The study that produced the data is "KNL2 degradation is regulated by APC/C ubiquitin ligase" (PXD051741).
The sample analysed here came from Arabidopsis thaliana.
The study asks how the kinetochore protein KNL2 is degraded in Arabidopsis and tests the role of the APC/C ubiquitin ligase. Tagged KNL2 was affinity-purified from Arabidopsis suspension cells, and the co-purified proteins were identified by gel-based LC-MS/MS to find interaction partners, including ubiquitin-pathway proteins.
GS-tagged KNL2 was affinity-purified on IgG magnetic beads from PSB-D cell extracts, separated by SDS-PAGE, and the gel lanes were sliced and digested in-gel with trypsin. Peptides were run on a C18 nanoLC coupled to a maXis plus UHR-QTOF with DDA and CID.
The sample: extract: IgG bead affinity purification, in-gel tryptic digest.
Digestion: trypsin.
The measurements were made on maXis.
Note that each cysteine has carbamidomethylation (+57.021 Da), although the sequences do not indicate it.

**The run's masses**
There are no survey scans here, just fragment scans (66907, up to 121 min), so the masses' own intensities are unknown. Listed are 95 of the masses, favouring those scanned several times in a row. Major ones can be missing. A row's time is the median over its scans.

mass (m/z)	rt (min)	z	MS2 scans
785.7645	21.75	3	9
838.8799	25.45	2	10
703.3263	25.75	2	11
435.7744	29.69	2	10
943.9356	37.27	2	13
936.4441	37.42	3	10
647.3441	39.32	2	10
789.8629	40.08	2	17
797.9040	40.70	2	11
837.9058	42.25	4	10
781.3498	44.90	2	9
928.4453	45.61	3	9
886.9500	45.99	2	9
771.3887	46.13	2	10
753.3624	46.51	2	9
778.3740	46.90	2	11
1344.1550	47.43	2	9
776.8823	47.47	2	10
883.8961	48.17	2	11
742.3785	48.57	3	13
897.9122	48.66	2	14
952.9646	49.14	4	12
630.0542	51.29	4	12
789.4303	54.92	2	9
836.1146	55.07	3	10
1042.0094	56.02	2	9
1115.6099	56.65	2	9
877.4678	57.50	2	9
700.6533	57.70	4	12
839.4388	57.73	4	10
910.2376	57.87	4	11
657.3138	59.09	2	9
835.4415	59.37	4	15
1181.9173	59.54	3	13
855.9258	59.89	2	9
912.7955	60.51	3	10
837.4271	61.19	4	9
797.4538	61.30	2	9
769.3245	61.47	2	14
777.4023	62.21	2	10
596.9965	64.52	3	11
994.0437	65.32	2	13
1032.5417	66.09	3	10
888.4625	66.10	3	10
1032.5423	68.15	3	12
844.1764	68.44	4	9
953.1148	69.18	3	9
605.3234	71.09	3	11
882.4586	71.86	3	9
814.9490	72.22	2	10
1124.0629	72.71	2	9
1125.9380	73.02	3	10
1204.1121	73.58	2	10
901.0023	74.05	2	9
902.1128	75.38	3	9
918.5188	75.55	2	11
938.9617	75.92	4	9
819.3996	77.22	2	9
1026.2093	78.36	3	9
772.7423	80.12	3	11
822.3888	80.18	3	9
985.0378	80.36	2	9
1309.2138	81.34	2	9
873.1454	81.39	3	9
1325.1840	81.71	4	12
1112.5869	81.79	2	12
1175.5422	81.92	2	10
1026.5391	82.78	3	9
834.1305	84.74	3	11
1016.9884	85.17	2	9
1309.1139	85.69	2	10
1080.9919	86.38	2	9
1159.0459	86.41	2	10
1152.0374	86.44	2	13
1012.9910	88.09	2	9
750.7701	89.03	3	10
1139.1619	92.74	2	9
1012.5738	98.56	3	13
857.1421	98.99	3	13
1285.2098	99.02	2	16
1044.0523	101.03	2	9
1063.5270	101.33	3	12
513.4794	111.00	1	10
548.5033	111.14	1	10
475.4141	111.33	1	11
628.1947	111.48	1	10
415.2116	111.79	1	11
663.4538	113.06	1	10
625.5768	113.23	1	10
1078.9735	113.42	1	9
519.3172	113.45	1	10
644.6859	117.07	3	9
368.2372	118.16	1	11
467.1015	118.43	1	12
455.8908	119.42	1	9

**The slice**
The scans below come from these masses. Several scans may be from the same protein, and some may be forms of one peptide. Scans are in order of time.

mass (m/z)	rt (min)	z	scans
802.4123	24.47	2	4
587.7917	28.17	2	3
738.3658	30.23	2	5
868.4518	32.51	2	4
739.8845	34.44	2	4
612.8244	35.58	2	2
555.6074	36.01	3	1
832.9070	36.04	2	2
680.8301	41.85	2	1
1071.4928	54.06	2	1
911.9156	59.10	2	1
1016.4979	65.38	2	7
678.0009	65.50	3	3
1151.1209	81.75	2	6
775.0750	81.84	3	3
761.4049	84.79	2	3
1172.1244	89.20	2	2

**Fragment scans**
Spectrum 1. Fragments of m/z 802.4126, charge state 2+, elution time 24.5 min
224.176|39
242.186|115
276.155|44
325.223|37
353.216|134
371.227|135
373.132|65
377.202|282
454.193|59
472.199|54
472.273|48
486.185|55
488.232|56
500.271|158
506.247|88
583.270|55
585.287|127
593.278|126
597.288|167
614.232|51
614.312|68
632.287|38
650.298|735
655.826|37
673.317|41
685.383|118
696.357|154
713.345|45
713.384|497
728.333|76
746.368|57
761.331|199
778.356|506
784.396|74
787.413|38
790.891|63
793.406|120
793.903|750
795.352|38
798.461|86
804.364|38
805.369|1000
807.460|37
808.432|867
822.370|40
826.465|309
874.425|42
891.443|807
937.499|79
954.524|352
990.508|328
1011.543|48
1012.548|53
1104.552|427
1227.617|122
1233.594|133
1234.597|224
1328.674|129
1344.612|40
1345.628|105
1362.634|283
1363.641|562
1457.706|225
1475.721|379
Sequence: KIEENVLQGSETEK, 0.99
From: Serrate RNA effector molecule (SE, Q9ZVD0)
Marked peaks: 276.155 (y2) | 377.202 (y3) | 506.247 (y4) | 593.278 (y5) | 650.298 (y6) | 778.356 (y7) | 891.443 (y8) | 990.508 (y9) | 1104.552 (y10) | 1233.594 (y11) | 1362.634 (y12) | 1475.721 (y13) | 242.186 (b2) | 371.227 (b3) | 500.271 (b4) | 614.312 (b5) | 713.384 (b6) | 826.465 (b7) | 954.524 (b8) | 1011.543 (b9) | 1227.617 (b11) | 1328.674 (b12) | 1457.706 (b13) | 488.232 (y4-H2O) | 632.287 (y6-H2O) | 761.331 (y7-NH3) | 224.176 (b2-H2O) | 353.216 (b3-H2O) | 597.288 (b5-NH3) | 696.357 (b6-NH3) | 937.499 (b8-NH3) | 655.826 (b12-H2O 2+) | 472.273 (a4) | 685.383 (a6) | 793.406 (prec-H2O 2+) | 793.903 (prec-NH3 2+) | 373.132 (EEN internal) | 472.199 (EENV internal) | 1012.548 (b9 13C)

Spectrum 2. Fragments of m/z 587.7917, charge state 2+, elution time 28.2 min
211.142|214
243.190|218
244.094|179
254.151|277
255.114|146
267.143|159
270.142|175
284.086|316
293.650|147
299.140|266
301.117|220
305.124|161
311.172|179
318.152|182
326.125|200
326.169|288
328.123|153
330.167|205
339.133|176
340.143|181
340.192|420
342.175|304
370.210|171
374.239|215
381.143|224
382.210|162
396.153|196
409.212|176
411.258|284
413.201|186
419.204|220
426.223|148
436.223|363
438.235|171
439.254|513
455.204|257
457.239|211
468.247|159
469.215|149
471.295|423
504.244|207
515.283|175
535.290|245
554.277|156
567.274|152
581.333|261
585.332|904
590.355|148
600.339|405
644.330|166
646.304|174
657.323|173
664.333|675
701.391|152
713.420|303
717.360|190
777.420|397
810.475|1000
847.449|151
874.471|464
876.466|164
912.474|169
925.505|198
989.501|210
Sequence: GQDPLEVM(+15.99)AAK, 0.99
From: Serrate RNA effector molecule (SE, Q9ZVD0)
Marked peaks: 436.223 (y4) | 535.290 (y5) | 664.333 (y6) | 777.420 (y7) | 874.471 (y8) | 989.501 (y9) | 301.117 (b3) | 471.295 (y5-CH4SO) | 600.339 (y6-CH4SO) | 713.420 (y7-CH4SO) | 810.475 (y8-CH4SO) | 925.505 (y9-CH4SO) | 284.086 (b3-NH3) | 381.143 (b4-NH3) | 326.169 (DPL internal) | 439.254 (PLEV internal)

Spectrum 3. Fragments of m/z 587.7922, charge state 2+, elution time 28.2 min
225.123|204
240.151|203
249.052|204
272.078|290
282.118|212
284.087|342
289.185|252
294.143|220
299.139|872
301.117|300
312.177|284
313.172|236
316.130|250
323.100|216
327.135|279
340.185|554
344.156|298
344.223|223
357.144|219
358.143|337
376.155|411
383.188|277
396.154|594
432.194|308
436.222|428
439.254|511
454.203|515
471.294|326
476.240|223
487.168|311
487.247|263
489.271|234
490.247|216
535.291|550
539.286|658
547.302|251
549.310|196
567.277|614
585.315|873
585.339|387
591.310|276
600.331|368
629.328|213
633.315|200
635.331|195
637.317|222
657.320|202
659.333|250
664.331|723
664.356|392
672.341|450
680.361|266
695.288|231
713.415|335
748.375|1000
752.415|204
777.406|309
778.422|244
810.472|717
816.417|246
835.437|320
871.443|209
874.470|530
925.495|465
The same precursor as scan 2 and at about the same time. Shared peaks include that scan's b3, y4, y5, y6, y7 and y8.
Sequence: GQDPLEVM(+15.99)AAK, 0.99
From: Serrate RNA effector molecule (SE, Q9ZVD0)
Marked peaks: 289.185 (y3) | 436.222 (y4) | 535.291 (y5) | 664.331 (y6) | 777.406 (y7) | 874.470 (y8) | 301.117 (b3) | 471.294 (y5-CH4SO) | 600.331 (y6-CH4SO) | 713.415 (y7-CH4SO) | 810.472 (y8-CH4SO) | 925.495 (y9-CH4SO) | 284.087 (b3-NH3)

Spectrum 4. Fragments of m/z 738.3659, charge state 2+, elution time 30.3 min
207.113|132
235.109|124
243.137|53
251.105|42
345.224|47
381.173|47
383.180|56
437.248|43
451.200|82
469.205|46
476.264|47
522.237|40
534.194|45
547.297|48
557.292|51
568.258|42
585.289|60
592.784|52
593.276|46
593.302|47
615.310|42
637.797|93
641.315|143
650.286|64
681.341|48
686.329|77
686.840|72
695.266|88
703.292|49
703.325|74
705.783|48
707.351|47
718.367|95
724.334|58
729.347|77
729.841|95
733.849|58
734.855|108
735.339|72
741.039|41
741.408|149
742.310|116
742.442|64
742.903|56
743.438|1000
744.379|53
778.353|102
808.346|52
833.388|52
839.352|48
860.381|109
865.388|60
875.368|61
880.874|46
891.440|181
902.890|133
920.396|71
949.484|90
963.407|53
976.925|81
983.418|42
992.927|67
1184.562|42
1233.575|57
Against scan 1, the neutral mass is about 128.09 Da lighter. Recurring here: that scan's y5, y7, y8 and y11. Moved by the same mass: scan 1's b3 to 243.137 (b2 here), b6 to 585.289 (b5 here).
Sequence: IEENVLQGSETEK, 0.90
From: Serrate RNA effector molecule (SE, Q9ZVD0)
Marked peaks: 593.276 (y5) | 778.353 (y7) | 891.440 (y8) | 1233.575 (y11) | 243.137 (b2) | 585.289 (b5) | 381.173 (y7-NH3 2+) | 568.258 (b5-NH3) | 681.341 (b6-NH3) | 557.292 (a5) | 729.347 (prec-H2O 2+) | 729.841 (prec-NH3 2+)

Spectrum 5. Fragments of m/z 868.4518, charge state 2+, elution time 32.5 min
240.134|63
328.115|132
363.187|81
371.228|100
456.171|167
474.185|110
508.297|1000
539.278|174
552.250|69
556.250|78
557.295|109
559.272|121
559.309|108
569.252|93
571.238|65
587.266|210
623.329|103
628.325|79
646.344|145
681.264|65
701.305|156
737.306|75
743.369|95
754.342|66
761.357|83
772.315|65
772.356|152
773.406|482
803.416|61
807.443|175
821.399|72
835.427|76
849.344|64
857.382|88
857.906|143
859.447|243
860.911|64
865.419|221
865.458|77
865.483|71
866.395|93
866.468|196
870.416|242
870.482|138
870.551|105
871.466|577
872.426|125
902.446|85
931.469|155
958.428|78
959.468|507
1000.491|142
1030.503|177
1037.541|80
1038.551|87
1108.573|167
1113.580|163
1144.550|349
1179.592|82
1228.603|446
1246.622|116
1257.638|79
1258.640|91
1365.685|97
Sequence: EKIDAAATEALDPHVR, 0.99
From: Serrate RNA effector molecule (SE, Q9ZVD0)
Marked peaks: 508.297 (y4) | 623.329 (y5) | 807.443 (y7) | 1037.541 (y9) | 1108.573 (y10) | 1179.592 (y11) | 1365.685 (y13) | 371.228 (b3) | 557.295 (b5) | 628.325 (b6) | 1000.491 (b10) | 1113.580 (b11) | 1228.603 (b12) | 240.134 (b2-H2O) | 539.278 (b5-H2O) | 859.447 (prec-H2O 2+) | 1038.551 (y9 13C)

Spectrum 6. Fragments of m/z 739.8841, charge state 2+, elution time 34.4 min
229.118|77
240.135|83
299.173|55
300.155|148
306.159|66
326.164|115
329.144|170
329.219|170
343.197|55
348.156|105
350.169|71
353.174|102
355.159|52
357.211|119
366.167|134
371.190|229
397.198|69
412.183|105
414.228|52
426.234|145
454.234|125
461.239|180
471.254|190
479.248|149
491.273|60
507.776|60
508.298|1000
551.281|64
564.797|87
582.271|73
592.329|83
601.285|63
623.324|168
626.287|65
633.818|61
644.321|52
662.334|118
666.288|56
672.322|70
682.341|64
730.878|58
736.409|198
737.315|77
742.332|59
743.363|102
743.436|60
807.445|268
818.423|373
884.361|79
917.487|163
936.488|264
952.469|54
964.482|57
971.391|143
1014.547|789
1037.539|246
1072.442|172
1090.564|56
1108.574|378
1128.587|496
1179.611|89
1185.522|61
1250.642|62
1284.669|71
Compared with scan 5, this peptide measures about 257.14 Da lighter. The peaks in common include scan 5's y4, y5, y7, y9, y10 and y11. Shifted by that mass: that scan's b5 to 300.155 (b3 here), b6 to 371.190 (b4 here), b10 to 743.363 (b8 here).
Sequence: IDAAATEALDPHVR, 0.99
From: Serrate RNA effector molecule (SE, Q9ZVD0)
Marked peaks: 508.298 (y4) | 623.324 (y5) | 736.409 (y6) | 807.445 (y7) | 936.488 (y8) | 1037.539 (y9) | 1108.574 (y10) | 1179.611 (y11) | 1250.642 (y12) | 229.118 (b2) | 300.155 (b3) | 371.190 (b4) | 672.322 (b7) | 743.363 (b8) | 491.273 (y4-NH3) | 1090.564 (y10-H2O) | 343.197 (a4) | 644.321 (a7) | 730.878 (prec-H2O 2+) | 329.144 (DAAA internal)

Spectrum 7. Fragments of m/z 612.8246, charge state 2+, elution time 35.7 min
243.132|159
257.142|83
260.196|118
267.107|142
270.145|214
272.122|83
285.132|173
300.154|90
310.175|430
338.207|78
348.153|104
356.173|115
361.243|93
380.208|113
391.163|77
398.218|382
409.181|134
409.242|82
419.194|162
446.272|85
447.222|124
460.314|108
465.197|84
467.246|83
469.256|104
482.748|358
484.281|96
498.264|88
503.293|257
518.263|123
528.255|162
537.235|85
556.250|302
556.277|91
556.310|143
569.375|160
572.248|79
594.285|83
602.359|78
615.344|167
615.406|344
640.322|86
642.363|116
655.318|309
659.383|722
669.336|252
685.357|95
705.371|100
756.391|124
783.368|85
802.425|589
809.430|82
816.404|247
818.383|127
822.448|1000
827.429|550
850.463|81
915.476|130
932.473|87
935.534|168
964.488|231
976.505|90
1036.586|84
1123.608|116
Sequence: LFHAAEFVYK, 0.99
From: Serrate RNA effector molecule (SE, Q9ZVD0)
Marked peaks: 310.175 (y2) | 409.242 (y3) | 556.310 (y4) | 685.357 (y5) | 756.391 (y6) | 827.429 (y7) | 964.488 (y8) | 482.748 (y8 2+) | 556.277 (y9 2+) | 398.218 (b3) | 469.256 (b4) | 669.336 (b6) | 816.404 (b7) | 915.476 (b8) | 380.208 (b3-H2O) | 272.122 (AAE internal) | 348.153 (AEF internal) | 356.173 (FHA internal) | 409.181 (HAAE internal) | 419.194 (AAEF internal) | 447.222 (AEFV internal)

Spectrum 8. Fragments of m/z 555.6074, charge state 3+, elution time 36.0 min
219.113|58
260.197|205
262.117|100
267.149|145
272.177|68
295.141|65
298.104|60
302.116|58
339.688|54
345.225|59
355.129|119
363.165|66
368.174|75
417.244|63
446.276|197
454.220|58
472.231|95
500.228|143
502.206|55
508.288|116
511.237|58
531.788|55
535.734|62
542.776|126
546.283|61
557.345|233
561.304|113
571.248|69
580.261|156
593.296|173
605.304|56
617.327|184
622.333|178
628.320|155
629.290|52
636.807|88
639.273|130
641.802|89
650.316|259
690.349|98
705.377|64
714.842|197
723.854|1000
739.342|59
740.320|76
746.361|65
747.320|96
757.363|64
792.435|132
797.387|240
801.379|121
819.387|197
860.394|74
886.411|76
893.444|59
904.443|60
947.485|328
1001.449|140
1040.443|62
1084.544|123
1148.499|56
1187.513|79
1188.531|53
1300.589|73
Sequence: AFFNTHKEEDWLK, 0.99
From: Serrate RNA effector molecule (SE, Q9ZVD0)
Marked peaks: 260.197 (y2) | 446.276 (y3) | 561.304 (y4) | 690.349 (y5) | 819.387 (y6) | 947.485 (y7) | 1084.544 (y8) | 542.776 (y8 2+) | 593.296 (y9 2+) | 650.316 (y10 2+) | 723.854 (y11 2+) | 797.387 (y12 2+) | 219.113 (b2) | 801.379 (y6-H2O) | 641.802 (y10-NH3 2+) | 714.842 (y11-H2O 2+) | 262.117 (FN internal) | 267.149 (FF-CO internal) | 295.141 (FF internal) | 302.116 (DW internal) | 363.165 (FNT internal) | 500.228 (FNTH internal)
Apparently also in the isolation window: EGEGLNYLGR [z=2] - 345.225 (y3) | 508.288 (y4) | 622.333 (y5) | 792.435 (y7)

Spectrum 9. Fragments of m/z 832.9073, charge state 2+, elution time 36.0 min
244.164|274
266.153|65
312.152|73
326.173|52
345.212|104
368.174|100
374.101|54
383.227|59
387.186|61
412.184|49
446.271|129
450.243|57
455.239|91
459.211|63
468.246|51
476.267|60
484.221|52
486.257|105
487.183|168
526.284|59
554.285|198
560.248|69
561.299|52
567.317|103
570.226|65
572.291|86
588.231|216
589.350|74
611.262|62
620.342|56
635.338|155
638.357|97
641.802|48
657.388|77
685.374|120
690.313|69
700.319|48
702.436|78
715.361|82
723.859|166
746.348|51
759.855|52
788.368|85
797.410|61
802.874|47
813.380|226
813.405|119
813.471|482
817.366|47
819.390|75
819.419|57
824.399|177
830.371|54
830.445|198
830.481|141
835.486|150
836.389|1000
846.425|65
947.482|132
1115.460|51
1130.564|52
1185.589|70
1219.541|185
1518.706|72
The same neutral mass as scan 8, at another charge and at about the same time. Shared peaks include that scan's y3, y4, y6, y7 and y11 2+.
Sequence: AFFNTHKEEDWLK, 0.99
From: Serrate RNA effector molecule (SE, Q9ZVD0)
Marked peaks: 446.271 (y3) | 561.299 (y4) | 819.390 (y6) | 947.482 (y7) | 1185.589 (y9) | 723.859 (y11 2+) | 846.425 (b7) | 1219.541 (b10) | 1518.706 (b12) | 759.855 (b12 2+) | 641.802 (y10-NH3 2+) | 700.319 (b6-H2O) | 824.399 (prec-NH3 2+)

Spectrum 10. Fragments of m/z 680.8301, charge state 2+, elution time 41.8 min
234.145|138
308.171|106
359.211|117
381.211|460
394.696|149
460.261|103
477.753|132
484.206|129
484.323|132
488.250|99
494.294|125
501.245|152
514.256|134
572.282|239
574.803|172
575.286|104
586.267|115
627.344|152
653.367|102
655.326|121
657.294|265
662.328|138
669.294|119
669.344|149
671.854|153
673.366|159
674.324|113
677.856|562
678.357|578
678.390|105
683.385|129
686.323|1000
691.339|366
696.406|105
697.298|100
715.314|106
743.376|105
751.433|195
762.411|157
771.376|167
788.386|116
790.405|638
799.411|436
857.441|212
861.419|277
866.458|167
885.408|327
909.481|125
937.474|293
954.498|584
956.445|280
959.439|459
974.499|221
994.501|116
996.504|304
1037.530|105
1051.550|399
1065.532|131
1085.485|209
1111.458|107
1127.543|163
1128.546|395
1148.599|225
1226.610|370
Sequence: VREELYFQNY, 0.70
From: Serrate RNA effector molecule (SE, Q9ZVD0), if the peptide is right
Marked peaks: 514.256 (b4) | 627.344 (b5) | 790.405 (b6) | 937.474 (b7) | 1065.532 (b8) | 762.411 (a6) | 909.481 (a7) | 1037.530 (a8)

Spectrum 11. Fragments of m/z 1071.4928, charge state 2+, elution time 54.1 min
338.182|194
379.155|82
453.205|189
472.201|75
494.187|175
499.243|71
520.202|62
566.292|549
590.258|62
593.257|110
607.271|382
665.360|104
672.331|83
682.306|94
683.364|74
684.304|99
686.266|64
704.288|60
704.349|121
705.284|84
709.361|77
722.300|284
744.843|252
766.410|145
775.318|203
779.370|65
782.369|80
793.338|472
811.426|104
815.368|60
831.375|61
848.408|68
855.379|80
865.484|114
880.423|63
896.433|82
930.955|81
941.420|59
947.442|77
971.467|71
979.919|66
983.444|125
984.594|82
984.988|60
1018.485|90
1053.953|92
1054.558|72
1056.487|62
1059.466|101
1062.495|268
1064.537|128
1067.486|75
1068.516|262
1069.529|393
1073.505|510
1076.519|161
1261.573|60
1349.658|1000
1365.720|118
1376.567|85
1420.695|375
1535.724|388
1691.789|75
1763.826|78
Sequence: SYQDLDAPEEEVTVIDYR, 0.99
From: Serrate RNA effector molecule (SE, Q9ZVD0)
Marked peaks: 338.182 (y2) | 453.205 (y3) | 566.292 (y4) | 665.360 (y5) | 766.410 (y6) | 865.484 (y7) | 1349.658 (y11) | 1420.695 (y12) | 1535.724 (y13) | 1763.826 (y15) | 379.155 (b3) | 494.187 (b4) | 607.271 (b5) | 722.300 (b6) | 793.338 (b7) | 1376.567 (b12) | 704.288 (b6-H2O) | 775.318 (b7-H2O) | 1062.495 (prec-H2O 2+) | 472.201 (QDLD internal)

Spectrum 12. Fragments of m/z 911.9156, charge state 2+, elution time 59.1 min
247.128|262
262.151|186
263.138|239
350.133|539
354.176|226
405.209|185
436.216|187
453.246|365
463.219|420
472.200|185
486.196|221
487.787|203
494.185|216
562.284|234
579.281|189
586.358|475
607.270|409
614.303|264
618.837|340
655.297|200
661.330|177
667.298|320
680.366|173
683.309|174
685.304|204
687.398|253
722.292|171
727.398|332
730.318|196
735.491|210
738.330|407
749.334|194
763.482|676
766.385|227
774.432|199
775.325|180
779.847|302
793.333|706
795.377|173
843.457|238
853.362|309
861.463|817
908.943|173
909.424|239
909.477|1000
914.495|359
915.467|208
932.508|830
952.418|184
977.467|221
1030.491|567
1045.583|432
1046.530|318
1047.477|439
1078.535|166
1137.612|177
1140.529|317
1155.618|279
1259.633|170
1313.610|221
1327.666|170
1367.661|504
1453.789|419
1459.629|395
Compared with scan 11, the neutral mass is about 319.15 Da lighter. Recurring here: that scan's b4, b5, b6 and b7. Moved by the same mass: scan 11's y11 to 1030.491 (y9 here).
Sequence: SYQDLDAPEEEVTVID, 0.85
From: Serrate RNA effector molecule (SE, Q9ZVD0)
Marked peaks: 247.128 (y2) | 1030.491 (y9) | 494.185 (b4) | 607.270 (b5) | 722.292 (b6) | 793.333 (b7) | 775.325 (b7-H2O) | 1459.629 (b13-H2O)

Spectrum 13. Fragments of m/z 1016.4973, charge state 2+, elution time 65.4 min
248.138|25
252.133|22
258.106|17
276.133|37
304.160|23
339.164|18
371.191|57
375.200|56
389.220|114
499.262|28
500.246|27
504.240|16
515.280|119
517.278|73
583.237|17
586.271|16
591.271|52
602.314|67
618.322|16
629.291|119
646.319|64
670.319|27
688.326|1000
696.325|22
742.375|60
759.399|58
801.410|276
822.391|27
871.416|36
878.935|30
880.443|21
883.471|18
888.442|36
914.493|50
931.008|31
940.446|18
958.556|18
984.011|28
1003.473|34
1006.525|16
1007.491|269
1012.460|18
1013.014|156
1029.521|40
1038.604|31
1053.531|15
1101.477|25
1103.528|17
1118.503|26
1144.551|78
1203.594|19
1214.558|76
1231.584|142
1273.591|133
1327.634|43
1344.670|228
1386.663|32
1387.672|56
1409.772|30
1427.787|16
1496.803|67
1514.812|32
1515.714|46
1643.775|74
Sequence: QFIQELEDDILPSEAER, 0.99
From: Serrate RNA effector molecule (SE, Q9ZVD0)
Marked peaks: 304.160 (y2) | 375.200 (y3) | 504.240 (y4) | 591.271 (y5) | 688.326 (y6) | 801.410 (y7) | 914.493 (y8) | 1029.521 (y9) | 1144.551 (y10) | 1273.591 (y11) | 1386.663 (y12) | 1515.714 (y13) | 1643.775 (y14) | 822.391 (y14 2+) | 878.935 (y15 2+) | 276.133 (b2) | 389.220 (b3) | 517.278 (b4) | 646.319 (b5) | 759.399 (b6) | 888.442 (b7) | 1003.473 (b8) | 1118.503 (b9) | 1231.584 (b10) | 1344.670 (b11) | 670.319 (y6-H2O) | 499.262 (b4-H2O) | 500.246 (b4-NH3) | 629.291 (b5-NH3) | 742.375 (b6-NH3) | 871.416 (b7-NH3) | 1101.477 (b9-NH3) | 1214.558 (b10-NH3) | 1327.634 (b11-NH3) | 248.138 (a2) | 618.322 (a5) | 1203.594 (a10) | 1007.491 (prec-H2O 2+) | 258.106 (QE internal) | 371.191 (IQE internal)

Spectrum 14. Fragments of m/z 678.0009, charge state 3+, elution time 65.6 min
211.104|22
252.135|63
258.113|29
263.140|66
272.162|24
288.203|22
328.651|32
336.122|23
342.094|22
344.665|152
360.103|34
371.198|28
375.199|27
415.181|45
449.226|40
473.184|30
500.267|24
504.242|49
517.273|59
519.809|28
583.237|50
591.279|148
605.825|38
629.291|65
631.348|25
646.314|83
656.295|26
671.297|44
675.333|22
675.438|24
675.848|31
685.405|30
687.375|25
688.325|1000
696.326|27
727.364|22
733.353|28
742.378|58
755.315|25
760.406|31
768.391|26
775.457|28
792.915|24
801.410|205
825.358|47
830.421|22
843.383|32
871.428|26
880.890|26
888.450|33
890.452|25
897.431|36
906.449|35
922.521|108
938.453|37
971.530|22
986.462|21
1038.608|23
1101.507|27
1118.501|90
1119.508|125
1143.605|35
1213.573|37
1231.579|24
Same neutral mass as scan 13, in a different charge state and at about the same time. Shared peaks include scan 13's b7, b9, b10, y3, y4, y5, y6 and y7.
Sequence: QFIQELEDDILPSEAER, 0.99
From: Serrate RNA effector molecule (SE, Q9ZVD0)
Marked peaks: 375.199 (y3) | 504.242 (y4) | 591.279 (y5) | 688.325 (y6) | 344.665 (y6 2+) | 801.410 (y7) | 517.273 (b4) | 646.314 (b5) | 888.450 (b7) | 1118.501 (b9) | 1231.579 (b10) | 671.297 (y6-NH3) | 629.291 (b5-NH3) | 742.378 (b6-NH3) | 871.428 (b7-NH3) | 986.462 (b8-NH3) | 1213.573 (b10-H2O) | 342.094 (EDD-H2O internal) | 360.103 (EDD internal) | 473.184 (LEDD internal) | 1119.508 (b9 13C)

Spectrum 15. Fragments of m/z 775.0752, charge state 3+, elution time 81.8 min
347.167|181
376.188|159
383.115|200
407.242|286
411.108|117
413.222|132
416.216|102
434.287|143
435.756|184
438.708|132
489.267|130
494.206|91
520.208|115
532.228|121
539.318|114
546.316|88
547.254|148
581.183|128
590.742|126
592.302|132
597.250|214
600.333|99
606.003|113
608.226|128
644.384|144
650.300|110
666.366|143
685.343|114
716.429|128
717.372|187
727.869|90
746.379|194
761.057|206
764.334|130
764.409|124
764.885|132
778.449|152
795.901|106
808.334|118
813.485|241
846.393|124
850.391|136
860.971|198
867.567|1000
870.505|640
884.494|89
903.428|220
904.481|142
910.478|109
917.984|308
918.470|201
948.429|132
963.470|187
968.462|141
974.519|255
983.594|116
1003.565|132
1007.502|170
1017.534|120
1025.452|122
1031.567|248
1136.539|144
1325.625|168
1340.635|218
Sequence: DFLLDLQSGTLDLGPAVTALNK, carrying a sodium ion in place of a proton (+21.982 Da) at an undetermined site, 0.40
From: Serrate RNA effector molecule (SE, Q9ZVD0), if the peptide is right
Marked peaks: 546.316 (y5) | 716.429 (y7) | 813.485 (y8) | 407.242 (y8 2+) | 870.505 (y9) | 435.756 (y9 2+) | 983.594 (y10) | 917.984 (y18 2+) | 974.519 (y19 2+) | 376.188 (b3) | 489.267 (b4) | 717.372 (b6) | 1340.635 (b12)

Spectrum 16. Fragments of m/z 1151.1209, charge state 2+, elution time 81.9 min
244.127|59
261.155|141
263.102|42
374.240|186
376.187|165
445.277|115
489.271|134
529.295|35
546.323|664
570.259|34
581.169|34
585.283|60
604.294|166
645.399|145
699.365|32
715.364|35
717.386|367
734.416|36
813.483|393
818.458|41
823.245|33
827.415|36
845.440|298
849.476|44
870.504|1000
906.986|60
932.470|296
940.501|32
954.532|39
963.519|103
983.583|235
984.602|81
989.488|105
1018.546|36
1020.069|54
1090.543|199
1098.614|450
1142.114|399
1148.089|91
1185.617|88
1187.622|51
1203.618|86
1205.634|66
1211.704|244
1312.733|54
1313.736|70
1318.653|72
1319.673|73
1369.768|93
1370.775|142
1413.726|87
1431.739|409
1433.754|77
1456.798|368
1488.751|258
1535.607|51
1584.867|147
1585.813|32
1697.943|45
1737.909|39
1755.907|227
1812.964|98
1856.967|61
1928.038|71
Sequence: DFLLDLQSGTLDLGPAVTALNK, 0.99
From: Serrate RNA effector molecule (SE, Q9ZVD0)
Marked peaks: 261.155 (y2) | 374.240 (y3) | 445.277 (y4) | 546.323 (y5) | 645.399 (y6) | 813.483 (y8) | 870.504 (y9) | 983.583 (y10) | 1098.614 (y11) | 1211.704 (y12) | 1312.733 (y13) | 1369.768 (y14) | 1456.798 (y15) | 1584.867 (y16) | 1697.943 (y17) | 849.476 (y17 2+) | 1812.964 (y18) | 906.986 (y18 2+) | 963.519 (y19 2+) | 1020.069 (y20 2+) | 263.102 (b2) | 376.187 (b3) | 489.271 (b4) | 604.294 (b5) | 717.386 (b6) | 845.440 (b7) | 932.470 (b8) | 989.488 (b9) | 1090.543 (b10) | 1203.618 (b11) | 1318.653 (b12) | 1431.739 (b13) | 1488.751 (b14) | 1585.813 (b15) | 1755.907 (b17) | 1856.967 (b18) | 244.127 (y2-NH3) | 529.295 (y5-NH3) | 954.532 (y19-H2O 2+) | 699.365 (b6-H2O) | 1185.617 (b11-H2O) | 1413.726 (b13-H2O) | 1737.909 (b17-H2O) | 1142.114 (prec-H2O 2+) | 1313.736 (y13 13C) | 1370.775 (y14 13C)

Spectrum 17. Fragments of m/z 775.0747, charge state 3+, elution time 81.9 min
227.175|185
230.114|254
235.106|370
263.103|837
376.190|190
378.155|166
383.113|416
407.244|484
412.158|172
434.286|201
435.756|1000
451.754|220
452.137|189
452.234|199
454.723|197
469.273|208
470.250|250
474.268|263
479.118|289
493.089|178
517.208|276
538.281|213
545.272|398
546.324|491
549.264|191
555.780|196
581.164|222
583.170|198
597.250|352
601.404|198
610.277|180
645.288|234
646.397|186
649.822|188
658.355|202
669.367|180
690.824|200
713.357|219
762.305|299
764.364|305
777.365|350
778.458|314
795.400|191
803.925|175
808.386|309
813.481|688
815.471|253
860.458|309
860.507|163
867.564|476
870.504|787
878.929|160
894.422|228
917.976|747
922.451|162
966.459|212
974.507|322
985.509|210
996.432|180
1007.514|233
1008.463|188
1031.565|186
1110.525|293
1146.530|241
Sequence: DFLLDLQSGTLDLGPAVTALNK with a sodium ion in place of a proton (+21.982 Da); the site is not settled, 0.40
From: Serrate RNA effector molecule (SE, Q9ZVD0), if the peptide is right
Marked peaks: 546.324 (y5) | 813.481 (y8) | 407.244 (y8 2+) | 870.504 (y9) | 435.756 (y9 2+) | 803.925 (y16 2+) | 860.458 (y17 2+) | 917.976 (y18 2+) | 263.103 (b2) | 376.190 (b3) | 235.106 (a2)

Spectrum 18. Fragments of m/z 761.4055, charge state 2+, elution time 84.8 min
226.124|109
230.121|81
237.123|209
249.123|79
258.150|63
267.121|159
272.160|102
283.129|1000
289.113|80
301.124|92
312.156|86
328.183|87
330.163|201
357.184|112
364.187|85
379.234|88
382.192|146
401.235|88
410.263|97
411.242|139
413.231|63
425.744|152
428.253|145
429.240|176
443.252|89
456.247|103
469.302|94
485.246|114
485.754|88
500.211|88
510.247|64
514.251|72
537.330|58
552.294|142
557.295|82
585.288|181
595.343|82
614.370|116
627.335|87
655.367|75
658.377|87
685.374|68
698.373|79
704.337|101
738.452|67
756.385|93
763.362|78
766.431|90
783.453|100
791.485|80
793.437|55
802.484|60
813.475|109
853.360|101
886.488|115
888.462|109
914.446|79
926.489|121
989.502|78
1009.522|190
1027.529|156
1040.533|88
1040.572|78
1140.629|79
Sequence: GLEGVELLDTLVTY, 0.99
From: Serrate RNA effector molecule (SE, Q9ZVD0)
Marked peaks: 283.129 (y2) | 382.192 (y3) | 357.184 (b4) | 456.247 (b5) | 585.288 (b6) | 698.373 (b7) | 926.489 (b9) | 1027.529 (b10) | 1140.629 (b11) | 364.187 (y3-H2O) | 793.437 (b8-H2O) | 1009.522 (b10-H2O) | 272.160 (a3) | 428.253 (a5) | 557.295 (a6) | 443.252 (LLDT internal)

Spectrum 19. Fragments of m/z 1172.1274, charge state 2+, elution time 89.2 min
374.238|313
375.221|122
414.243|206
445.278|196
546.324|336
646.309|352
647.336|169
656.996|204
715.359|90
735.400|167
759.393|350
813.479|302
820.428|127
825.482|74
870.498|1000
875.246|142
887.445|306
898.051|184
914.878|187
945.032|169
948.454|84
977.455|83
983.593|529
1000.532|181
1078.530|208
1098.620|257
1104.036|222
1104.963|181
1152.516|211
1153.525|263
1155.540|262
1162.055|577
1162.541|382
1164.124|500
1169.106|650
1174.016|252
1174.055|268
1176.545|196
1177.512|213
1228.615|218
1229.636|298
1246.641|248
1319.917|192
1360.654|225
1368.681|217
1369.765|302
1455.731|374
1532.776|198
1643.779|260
Against scan 16, this peptide measures about 42.01 Da heavier. The peaks in common include scan 16's y3, y4, y5, y8, y9, y10, y11 and y14. Shifted by that mass: scan 16's b5 to 646.309, b6 to 759.393, b7 to 887.445, b12 to 1360.654.
Sequence: (+42.01)-DFLLDLQSGTLDLGPAVTALNK, 0.80
From: Serrate RNA effector molecule (SE, Q9ZVD0), if the peptide is right
Marked peaks: 374.238 (y3) | 445.278 (y4) | 546.324 (y5) | 813.479 (y8) | 870.498 (y9) | 983.593 (y10) | 1098.620 (y11) | 1369.765 (y14) | 646.309 (b5) | 759.393 (b6) | 887.445 (b7) | 1360.654 (b12) | 1228.615 (b11-NH3) | 1455.731 (b13-H2O)

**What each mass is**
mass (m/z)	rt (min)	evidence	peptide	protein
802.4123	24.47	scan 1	KIEENVLQGSETEK	SE
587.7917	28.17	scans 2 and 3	GQDPLEVM(+15.99)AAK	SE
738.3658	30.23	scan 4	IEENVLQGSETEK	SE
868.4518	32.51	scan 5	EKIDAAATEALDPHVR	SE
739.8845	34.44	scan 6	IDAAATEALDPHVR	SE
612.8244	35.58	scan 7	LFHAAEFVYK	SE
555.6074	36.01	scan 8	AFFNTHKEEDWLK	SE
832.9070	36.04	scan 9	AFFNTHKEEDWLK	SE
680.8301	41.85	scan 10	VREELYFQNY (uncertain)	SE, if the peptide is right
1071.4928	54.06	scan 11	SYQDLDAPEEEVTVIDYR	SE
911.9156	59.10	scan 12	SYQDLDAPEEEVTVID	SE
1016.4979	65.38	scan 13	QFIQELEDDILPSEAER	SE
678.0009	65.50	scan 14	QFIQELEDDILPSEAER	SE
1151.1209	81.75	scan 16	DFLLDLQSGTLDLGPAVTALNK	SE
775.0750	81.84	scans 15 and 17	DFLLDLQSGTLDLGPAVTALNK plus a sodium ion in place of a proton (+21.982 Da), site not determined (only a guess)	SE, if the peptide is right
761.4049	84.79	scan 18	GLEGVELLDTLVTY	SE
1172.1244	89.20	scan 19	(+42.01)-DFLLDLQSGTLDLGPAVTALNK (uncertain)	SE, if the peptide is right

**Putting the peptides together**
- Scans 1, 2, 3, 4, 5, 6, 7, 8, 9, 11, 12, 13, 14, 16 and 18: 12 peptides of Serrate RNA effector molecule (SE, Q9ZVD0). These scans cover residues 200-216, 232-244, 269-290, 358-371, 396-409, 461-487, 508-517 and 701-718 of its 720 residues. Scans 10, 15, 17 and 19 may belong here too.